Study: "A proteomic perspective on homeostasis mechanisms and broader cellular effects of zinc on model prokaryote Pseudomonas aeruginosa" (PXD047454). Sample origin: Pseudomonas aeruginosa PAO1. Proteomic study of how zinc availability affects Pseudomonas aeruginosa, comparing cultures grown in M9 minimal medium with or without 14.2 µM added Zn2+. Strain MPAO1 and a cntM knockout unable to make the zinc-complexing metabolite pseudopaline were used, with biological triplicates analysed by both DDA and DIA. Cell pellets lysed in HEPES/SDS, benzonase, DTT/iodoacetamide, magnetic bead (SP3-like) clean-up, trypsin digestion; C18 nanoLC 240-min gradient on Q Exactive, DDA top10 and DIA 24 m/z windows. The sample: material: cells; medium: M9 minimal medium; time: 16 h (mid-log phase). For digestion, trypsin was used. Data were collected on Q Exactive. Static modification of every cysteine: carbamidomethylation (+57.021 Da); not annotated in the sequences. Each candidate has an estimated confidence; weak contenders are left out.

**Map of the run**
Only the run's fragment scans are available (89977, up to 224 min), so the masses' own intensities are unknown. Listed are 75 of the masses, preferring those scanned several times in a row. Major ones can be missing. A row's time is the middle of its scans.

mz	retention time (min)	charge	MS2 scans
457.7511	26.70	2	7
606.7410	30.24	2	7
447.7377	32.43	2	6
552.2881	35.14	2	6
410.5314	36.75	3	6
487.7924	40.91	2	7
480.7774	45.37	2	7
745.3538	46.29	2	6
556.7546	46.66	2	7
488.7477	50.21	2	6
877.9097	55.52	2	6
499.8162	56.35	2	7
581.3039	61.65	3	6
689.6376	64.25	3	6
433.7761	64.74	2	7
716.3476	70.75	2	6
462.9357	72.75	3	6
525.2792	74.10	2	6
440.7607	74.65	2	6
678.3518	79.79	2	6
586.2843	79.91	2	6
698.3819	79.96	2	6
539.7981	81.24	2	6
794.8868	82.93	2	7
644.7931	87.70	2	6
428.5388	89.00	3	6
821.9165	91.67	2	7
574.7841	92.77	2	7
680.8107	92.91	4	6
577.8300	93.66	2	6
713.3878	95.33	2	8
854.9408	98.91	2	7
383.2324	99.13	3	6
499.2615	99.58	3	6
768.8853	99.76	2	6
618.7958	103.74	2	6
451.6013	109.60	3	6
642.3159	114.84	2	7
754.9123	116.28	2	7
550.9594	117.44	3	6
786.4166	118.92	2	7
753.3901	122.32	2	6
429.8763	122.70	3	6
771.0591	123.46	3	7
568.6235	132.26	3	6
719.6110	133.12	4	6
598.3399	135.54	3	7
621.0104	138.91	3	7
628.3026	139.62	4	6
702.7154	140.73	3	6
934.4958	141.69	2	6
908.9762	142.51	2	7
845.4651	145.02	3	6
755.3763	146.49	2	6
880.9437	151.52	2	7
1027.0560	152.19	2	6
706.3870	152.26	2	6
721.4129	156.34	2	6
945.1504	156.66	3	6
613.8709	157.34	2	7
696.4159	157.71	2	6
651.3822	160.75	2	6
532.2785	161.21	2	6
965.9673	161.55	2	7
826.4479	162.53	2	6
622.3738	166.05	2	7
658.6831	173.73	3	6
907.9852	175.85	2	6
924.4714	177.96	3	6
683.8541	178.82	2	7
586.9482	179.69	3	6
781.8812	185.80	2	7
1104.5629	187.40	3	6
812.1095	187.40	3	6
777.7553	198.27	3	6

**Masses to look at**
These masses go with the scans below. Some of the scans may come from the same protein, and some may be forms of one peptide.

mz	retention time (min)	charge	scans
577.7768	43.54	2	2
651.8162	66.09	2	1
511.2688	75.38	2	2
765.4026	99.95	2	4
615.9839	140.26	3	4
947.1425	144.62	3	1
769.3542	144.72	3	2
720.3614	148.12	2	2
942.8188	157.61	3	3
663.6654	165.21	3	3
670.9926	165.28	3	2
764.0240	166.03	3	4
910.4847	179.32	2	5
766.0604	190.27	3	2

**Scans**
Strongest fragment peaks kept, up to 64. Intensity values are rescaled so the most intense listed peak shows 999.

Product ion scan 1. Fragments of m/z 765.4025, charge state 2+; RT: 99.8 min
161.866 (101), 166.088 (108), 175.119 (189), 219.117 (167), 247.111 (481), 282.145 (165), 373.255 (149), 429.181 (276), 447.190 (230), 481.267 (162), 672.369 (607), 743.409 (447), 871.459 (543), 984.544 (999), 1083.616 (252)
Annotation: y1 +R at 175.119; y3 +VV at 373.255; y6 +SPD at 672.369; y7 +A at 743.409; y8 +Q at 871.459; y9 +L at 984.544; y10 +V at 1083.616; b4 at 447.190; b3-18 at 282.145; b4-18 at 429.181; int(VM[Oxidation]-28) at 219.117; int(VM[Oxidation]) at 247.111
Leading candidate: EAVM[Oxidation]VLQASPDVVR [99%]

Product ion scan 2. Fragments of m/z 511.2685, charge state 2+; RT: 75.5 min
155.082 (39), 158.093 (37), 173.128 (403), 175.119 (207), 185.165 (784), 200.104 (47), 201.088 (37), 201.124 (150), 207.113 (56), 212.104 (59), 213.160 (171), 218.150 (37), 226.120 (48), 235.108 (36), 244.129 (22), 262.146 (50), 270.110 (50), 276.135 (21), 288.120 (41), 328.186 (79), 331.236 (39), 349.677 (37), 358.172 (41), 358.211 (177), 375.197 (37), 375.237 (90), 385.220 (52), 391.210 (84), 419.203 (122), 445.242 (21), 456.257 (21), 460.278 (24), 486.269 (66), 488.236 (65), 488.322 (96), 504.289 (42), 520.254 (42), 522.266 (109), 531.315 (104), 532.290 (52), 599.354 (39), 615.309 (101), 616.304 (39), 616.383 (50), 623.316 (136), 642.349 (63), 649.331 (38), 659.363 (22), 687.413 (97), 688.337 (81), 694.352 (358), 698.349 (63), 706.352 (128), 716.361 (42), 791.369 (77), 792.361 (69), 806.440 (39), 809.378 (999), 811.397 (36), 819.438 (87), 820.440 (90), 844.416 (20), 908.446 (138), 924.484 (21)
Annotation: y1 +R at 175.119; y3 +AE at 375.197; y4 +F at 522.266; y5 +T at 623.316; y6 +A at 694.352; y7 +D at 809.378; y8 +V at 908.446; b2 +LV at 213.160; b3 +D at 328.186; y1-17 at 158.093; y3-17 at 358.172; y7-18 at 791.369; a2 at 185.165; int(AE) at 201.088; int(DAT-18) at 270.110; int(DAT) at 288.120
Leading candidate: LVDATFAER [99%]
Apparently also in the isolation window: TVIGFGSPNK (2+), giving b2 at 201.124; y3 at 358.211; y4 at 445.242; y6 at 649.331; y7 at 706.352; y8 at 819.438

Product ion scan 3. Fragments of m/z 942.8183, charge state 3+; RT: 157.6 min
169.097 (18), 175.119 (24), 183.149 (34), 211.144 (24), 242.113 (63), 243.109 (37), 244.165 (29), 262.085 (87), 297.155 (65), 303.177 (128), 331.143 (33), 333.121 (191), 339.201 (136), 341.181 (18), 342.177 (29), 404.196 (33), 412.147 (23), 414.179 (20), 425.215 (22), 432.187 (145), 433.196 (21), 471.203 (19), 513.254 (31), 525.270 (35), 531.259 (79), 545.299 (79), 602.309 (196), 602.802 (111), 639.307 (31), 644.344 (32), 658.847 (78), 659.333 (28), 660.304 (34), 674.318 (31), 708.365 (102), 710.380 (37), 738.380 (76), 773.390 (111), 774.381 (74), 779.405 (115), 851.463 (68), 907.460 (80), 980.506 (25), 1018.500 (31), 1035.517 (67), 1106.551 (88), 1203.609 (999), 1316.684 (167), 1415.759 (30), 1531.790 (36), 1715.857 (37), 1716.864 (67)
Annotation: y1 +R at 175.119; y3 +GA at 303.177; y5 +LE at 545.299; y6 +Y at 708.365; y7 +A at 779.405; y8 +Q at 907.460; y9 +Q at 1035.517; y10 +A at 1106.551; y11 +P at 1203.609; y11^2 at 602.309; y12 +L at 1316.684; y12^2 at 658.847; y13 +V at 1415.759; y17 at 1715.857; b2 +TC at 262.085; b3 +A at 333.121; b4 +V at 432.187; b5 +V at 531.259; b6 +L at 644.344; b7 +E at 773.390; y9-17 at 1018.500; b4-18 at 414.179; b5-18 at 513.254; a4 at 404.196; int(PA) at 169.097; int(PI-28) at 183.149; int(PI) at 211.144; int(PAQ) at 297.155; int(CAV) at 331.143; int(PIQ) at 339.201; int(PAQQ) at 425.215; y17 13C at 1716.864
Leading candidate: TCAVVLEPIQGEGGVLPAQQAYLEGAR [99%]

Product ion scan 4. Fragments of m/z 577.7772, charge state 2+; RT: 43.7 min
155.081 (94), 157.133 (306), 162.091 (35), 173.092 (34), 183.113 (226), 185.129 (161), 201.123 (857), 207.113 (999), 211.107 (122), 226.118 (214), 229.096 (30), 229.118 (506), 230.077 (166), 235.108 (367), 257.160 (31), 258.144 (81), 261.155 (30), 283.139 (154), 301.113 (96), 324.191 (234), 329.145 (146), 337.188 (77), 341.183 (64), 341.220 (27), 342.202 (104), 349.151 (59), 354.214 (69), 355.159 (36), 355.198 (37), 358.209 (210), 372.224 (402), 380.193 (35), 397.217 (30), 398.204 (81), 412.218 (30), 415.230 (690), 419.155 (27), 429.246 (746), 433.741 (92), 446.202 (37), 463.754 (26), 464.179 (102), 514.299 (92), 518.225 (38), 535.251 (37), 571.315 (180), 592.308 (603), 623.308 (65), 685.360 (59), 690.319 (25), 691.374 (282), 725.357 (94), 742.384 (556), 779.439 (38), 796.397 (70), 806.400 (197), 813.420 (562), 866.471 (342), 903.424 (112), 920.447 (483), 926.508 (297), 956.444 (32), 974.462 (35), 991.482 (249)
Annotation: y3 +PQK at 372.224; y4 +G at 429.246; y5 +Y at 592.308; y6 +V at 691.374; y7 +D at 806.400; y8 +N at 920.447; y9 +A at 991.482; b2 +YA at 235.108; b3 +N at 349.151; b4 +D at 464.179; y2-18 at 257.160; y2-17 at 258.144; y3-18 at 354.214; y3-17 at 355.198; y4-17 at 412.218; y8-17 at 903.424; y9-17 at 974.462; a2 at 207.113; int(GPQ) at 283.139; int(AND) at 301.113; int(NDV) at 329.145; int(YGPQ) at 446.202
Leading candidate: YANDVYGPQK [99%]
Apparently also in the isolation window: EVLAGNGVGPNK (2+), giving b2 at 229.118; y2 at 261.155; b3 at 342.202; y3 at 358.209; y4 at 415.230; y5 at 514.299; y7 at 685.360; y8 at 742.384; y9 at 813.420; y10 at 926.508

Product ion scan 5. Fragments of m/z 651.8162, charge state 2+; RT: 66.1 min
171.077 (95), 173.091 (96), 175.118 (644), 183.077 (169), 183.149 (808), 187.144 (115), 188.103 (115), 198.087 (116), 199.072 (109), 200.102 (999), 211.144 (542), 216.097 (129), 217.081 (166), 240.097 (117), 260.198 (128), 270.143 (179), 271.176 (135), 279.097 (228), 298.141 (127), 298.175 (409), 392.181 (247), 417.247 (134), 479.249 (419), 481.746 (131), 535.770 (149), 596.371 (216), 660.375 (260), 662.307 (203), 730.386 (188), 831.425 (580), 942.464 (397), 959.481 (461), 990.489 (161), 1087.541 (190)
Annotation: y1 +R at 175.118; y3 +IE at 417.247; y7 at 831.425; y8 +Q at 959.481; y9 +Q at 1087.541; b2 +NT at 216.097; y8-17 at 942.464; b2-18 at 198.087; b2-17 at 199.072; a2 at 188.103
Leading candidate: NTQQGLDEIER [99%]

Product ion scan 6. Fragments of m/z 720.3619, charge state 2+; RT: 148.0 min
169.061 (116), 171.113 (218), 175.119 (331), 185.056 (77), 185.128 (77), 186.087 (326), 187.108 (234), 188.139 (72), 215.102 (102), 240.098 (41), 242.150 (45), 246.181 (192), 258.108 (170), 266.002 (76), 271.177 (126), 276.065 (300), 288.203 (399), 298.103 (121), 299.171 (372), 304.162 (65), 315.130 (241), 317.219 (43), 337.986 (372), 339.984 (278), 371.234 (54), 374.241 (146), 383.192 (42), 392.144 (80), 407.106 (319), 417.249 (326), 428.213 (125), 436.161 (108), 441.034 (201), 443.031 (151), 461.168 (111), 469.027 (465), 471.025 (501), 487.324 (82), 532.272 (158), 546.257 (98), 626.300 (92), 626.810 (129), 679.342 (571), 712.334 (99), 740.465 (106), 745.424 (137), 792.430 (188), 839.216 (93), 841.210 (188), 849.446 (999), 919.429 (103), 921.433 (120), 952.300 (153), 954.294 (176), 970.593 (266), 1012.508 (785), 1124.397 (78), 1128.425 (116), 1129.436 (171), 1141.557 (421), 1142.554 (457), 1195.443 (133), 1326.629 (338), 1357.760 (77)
Annotation: y1 +R at 175.119; y2 +I at 288.203; y3 +E at 417.249; y4 +D at 532.272; y5 +F at 679.342; y6 +I at 792.430; y7 +G at 849.446; y8 +Y at 1012.508; y9 +E at 1141.557; y11 +GQ at 1326.629; b2 +IG at 171.113; b3 +Q at 299.171; b4 +E at 428.213; y10-18^2 at 626.300; a3 at 271.177; int(GQ) at 186.087; int(QE-18) at 240.098; int(QE) at 258.108; int(GQE) at 315.130; int(FDE) at 392.144; y9 13C at 1142.554
Leading candidate: IGQEYGIFDEIR [99%]

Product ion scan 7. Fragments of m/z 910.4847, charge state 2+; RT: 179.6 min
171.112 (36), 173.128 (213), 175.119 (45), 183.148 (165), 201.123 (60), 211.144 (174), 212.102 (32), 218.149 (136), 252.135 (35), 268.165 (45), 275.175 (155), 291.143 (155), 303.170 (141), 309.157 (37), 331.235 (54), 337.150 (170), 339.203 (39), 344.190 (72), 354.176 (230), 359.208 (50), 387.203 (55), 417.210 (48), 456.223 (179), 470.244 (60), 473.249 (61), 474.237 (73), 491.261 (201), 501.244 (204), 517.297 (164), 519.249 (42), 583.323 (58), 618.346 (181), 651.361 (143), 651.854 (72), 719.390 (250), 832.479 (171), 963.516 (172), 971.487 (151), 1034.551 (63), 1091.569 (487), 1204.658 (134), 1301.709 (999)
Annotation: y2 +AK at 218.149; y3 +I at 331.235; y5 +GE at 517.297; y6 +T at 618.346; y7 +T at 719.390; y8 +L at 832.479; y9 +M at 963.516; y10 +A at 1034.551; y11 +G at 1091.569; y12 +I at 1204.658; y13 +P at 1301.709; y13^2 at 651.361; b2 +SL at 201.123; b6 at 519.249; y9-18^2 at 473.249; b5-18 at 354.176; b6-18 at 501.244; a2 at 173.128; a6 at 491.261; int(LG) at 171.112; int(PI-28) at 183.148; int(PI) at 211.144; int(PIG) at 268.165; int(PIGA) at 339.203; int(PIGAM) at 470.244; int(PIGAML) at 583.323
Leading candidate: SLGGGFPIGAMLTTGEIAK [99%]

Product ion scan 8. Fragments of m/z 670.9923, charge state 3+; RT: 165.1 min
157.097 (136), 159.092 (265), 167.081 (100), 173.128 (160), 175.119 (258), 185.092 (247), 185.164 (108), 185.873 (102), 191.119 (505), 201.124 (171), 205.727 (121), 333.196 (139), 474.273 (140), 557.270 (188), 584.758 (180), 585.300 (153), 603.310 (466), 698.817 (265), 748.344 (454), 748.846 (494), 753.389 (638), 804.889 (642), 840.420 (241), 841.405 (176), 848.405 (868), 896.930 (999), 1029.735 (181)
Annotation: y1 +R at 175.119; y4 +GLE at 474.273; y5 +E at 603.310; y10^2 at 584.758; y12^2 +ID at 698.817; y13^2 +V at 748.344; y14^2 +L at 804.889; y15^2 +S at 848.405; y16^2 +P at 896.930; y5-18 at 585.300; a2 at 191.119; int(PS-28) at 157.097; int(PS-18) at 167.081; int(SL-28) at 173.128; int(PS) at 185.092; int(SL) at 201.124; y13^2 13C at 748.846
Leading candidate: FAPSLVIDDAEIDEGLER plus a sodium ion in place of a proton (+21.982 Da), site not determined [90%]

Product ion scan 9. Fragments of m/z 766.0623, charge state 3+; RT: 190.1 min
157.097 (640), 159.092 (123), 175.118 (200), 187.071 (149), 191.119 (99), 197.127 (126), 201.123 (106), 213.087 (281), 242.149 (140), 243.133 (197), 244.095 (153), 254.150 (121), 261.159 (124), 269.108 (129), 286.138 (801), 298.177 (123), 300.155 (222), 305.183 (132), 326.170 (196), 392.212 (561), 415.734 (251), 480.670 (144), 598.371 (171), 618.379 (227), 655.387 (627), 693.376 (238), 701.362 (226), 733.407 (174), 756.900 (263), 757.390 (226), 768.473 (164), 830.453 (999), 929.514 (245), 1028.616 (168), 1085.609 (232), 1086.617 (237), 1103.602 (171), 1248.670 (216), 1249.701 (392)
Annotation: y3 +SAK at 305.183; y4 +S at 392.212; y6 +IL at 618.379; y7 +D at 733.407; y8 +P at 830.453; y8^2 at 415.734; y9 +V at 929.514; y10 +V at 1028.616; y11 +G at 1085.609; y12 +Y at 1248.670; y13^2 +H at 693.376; b2 +VG at 157.097; b3 +E at 286.138; y2-17 at 201.123; int(GE) at 187.071; int(VP) at 197.127; int(PD) at 213.087; int(EL) at 243.133; int(LF) at 261.159; int(MH) at 269.108; int(GEL) at 300.155; int(PDI) at 326.170; y11 13C at 1086.617
Leading candidate: VGELFAYMHYGVVPDILSSAK [99%]

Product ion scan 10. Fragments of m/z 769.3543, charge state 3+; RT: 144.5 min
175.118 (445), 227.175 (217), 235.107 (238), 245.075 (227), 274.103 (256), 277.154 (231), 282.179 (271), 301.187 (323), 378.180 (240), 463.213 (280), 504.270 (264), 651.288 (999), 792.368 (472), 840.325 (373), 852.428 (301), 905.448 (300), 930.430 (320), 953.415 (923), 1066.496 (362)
Annotation: y1 +R at 175.118; y6 at 651.288; b7 at 840.325; b8 +L at 953.415; b9 +L at 1066.496; y9-64 at 930.430; int(LL) at 227.175; int(DE) at 245.075
Leading candidate: LCDEHNALLVFDEVQSGM[Oxidation]GR [90%]

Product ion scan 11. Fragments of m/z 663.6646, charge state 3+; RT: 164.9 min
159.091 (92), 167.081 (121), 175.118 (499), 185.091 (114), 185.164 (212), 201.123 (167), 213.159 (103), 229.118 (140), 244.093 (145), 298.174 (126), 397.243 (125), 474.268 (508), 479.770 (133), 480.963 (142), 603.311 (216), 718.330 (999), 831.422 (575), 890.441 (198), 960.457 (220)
Against scan 8, this peptide measures about 21.98 Da lighter. The peaks in common include that scan's y1, y4 and y5.
Annotation: y1 +R at 175.118; y4 +GLE at 474.268; y5 +E at 603.311; y6 +D at 718.330; y7 +I at 831.422; y8 +E at 960.457; int(PS-18) at 167.081; int(PS) at 185.091; int(LV-28) at 185.164; int(SL) at 201.123; int(LV) at 213.159; int(ID) at 229.118; int(PSL) at 298.174; int(PSLV) at 397.243
Leading candidate: FAPSLVIDDAEIDEGLER [90%]

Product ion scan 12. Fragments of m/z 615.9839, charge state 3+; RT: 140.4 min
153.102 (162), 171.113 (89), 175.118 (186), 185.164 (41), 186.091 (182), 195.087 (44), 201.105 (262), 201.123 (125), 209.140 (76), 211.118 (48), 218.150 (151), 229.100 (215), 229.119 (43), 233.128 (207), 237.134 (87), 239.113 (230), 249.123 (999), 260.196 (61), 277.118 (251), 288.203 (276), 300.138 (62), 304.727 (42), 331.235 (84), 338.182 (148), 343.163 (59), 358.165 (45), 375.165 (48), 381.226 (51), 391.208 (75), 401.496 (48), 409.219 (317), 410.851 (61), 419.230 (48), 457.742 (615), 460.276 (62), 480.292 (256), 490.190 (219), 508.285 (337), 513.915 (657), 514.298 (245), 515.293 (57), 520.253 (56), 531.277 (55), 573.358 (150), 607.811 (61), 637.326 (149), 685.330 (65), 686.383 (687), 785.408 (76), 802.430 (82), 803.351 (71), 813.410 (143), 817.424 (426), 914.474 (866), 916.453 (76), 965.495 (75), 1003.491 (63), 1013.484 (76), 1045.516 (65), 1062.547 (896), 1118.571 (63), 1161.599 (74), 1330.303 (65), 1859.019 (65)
Annotation: y2 +LK at 260.196; y3 +A at 331.235; y4 +E at 460.276; y5 +L at 573.358; y7 +ND at 802.430; y8 +Y at 965.495; y9 +P at 1062.547; y10 +V at 1161.599; y14^2 at 785.408; b2 +FE at 277.118; b6 at 685.330; b6^2 at 343.163; y9-17 at 1045.516; a2 at 249.123; int(THV) at 338.182; int(PYN) at 375.165; int(GITH) at 409.219; int(PYND) at 490.190
Leading candidate: FEGITHVPYNDLEALK [99%]

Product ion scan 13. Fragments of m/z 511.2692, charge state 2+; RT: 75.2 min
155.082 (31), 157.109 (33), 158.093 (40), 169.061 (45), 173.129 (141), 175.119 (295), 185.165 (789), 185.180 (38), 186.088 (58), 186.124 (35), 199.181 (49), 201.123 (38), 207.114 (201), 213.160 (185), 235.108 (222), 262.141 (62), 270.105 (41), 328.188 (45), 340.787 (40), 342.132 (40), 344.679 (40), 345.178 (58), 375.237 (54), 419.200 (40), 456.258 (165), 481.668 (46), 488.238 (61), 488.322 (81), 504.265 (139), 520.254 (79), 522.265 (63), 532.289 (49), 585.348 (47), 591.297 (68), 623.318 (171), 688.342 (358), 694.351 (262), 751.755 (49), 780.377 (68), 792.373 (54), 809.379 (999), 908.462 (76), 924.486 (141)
Same precursor as scan 2 and at about the same time. Shared peaks include scan 2's b2, b3, y1, y4, y5, y6, y7 and y8.
Annotation: y1 +R at 175.119; y4 +FAE at 522.265; y5 +T at 623.318; y6 +A at 694.351; y7 +D at 809.379; y8 +V at 908.462; b2 +LV at 213.160; b3 +D at 328.188; y1-18 at 157.109; y1-17 at 158.093; y4-18 at 504.265; a2 at 185.165
Leading candidate: LVDATFAER [99%]

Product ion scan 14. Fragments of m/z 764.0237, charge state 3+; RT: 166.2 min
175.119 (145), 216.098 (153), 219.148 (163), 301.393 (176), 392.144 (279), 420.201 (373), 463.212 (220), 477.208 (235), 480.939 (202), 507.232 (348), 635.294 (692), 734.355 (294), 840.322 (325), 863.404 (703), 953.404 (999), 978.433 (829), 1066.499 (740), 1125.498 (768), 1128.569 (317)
Relative to scan 10, this peptide measures about 15.99 Da lighter. The peaks in common include that scan's b7, b8, b9 and y1. Shifted by that mass: that scan's y6 to 635.294.
Annotation: y1 +R at 175.119; y4 +GMG at 420.201; y5 +S at 507.232; y6 +Q at 635.294; y7 +V at 734.355; y8 +E at 863.404; y9 +D at 978.433; y10 +F at 1125.498; b7 at 840.322; b8 +L at 953.404; b8^2 at 477.208; b9 +L at 1066.499; int(QS) at 216.098; int(FDE) at 392.144
Leading candidate: LCDEHNALLVFDEVQSGMGR [99%]

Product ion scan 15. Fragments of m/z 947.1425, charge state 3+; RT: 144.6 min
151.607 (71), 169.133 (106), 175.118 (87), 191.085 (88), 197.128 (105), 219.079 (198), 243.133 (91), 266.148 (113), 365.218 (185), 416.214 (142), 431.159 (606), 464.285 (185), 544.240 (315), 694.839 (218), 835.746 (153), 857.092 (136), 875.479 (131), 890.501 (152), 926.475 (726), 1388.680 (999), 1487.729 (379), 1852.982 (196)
Annotation: y1 +R at 175.118; y7 at 875.479; y12 at 1388.680; y12^2 at 694.839; y13 +V at 1487.729; y17^2 at 926.475; b2 +M[Oxidation]A at 219.079; b4-18 at 431.159; b5-18 at 544.240; a2 at 191.085; int(PV-28) at 169.133; int(PV) at 197.128; int(PPA) at 266.148; int(PPAV) at 365.218; int(PPAVV) at 464.285
Leading candidate: M[Oxidation]AETIPVETPPAVVPSVDDSSLYIHR [60%]

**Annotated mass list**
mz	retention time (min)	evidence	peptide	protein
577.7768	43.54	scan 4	YANDVYGPQK	aruC
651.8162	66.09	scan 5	NTQQGLDEIER	ppk1
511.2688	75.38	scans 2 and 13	LVDATFAER	aruC
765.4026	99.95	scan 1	EAVM[Oxidation]VLQASPDVVR	aruC
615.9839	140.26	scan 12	FEGITHVPYNDLEALK	aruC
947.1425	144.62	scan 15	M[Oxidation]AETIPVETPPAVVPSVDDSSLYIHR (uncertain)	ppk1, if the peptide is right
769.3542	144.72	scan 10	LCDEHNALLVFDEVQSGM[Oxidation]GR	aruC
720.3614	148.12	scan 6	IGQEYGIFDEIR	aruC
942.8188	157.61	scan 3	TCAVVLEPIQGEGGVLPAQQAYLEGAR	aruC
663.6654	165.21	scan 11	FAPSLVIDDAEIDEGLER	aruC
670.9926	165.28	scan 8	FAPSLVIDDAEIDEGLER plus a sodium ion in place of a proton (+21.982 Da), site not determined	aruC
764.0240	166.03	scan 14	LCDEHNALLVFDEVQSGMGR	aruC
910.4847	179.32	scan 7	SLGGGFPIGAMLTTGEIAK	aruC
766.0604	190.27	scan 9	VGELFAYMHYGVVPDILSSAK	aruC

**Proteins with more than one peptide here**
- Scans 1, 2, 3, 4, 6, 7, 8, 9, 10, 11, 12, 13 and 14: 10 peptides of Succinylornithine transaminase/acetylornithine aminotransferase (aruC, O30508). These scans cover residues 93-101, 122-131, 165-180, 187-213, 215-274, 325-336 and 364-395 of its 406 residues.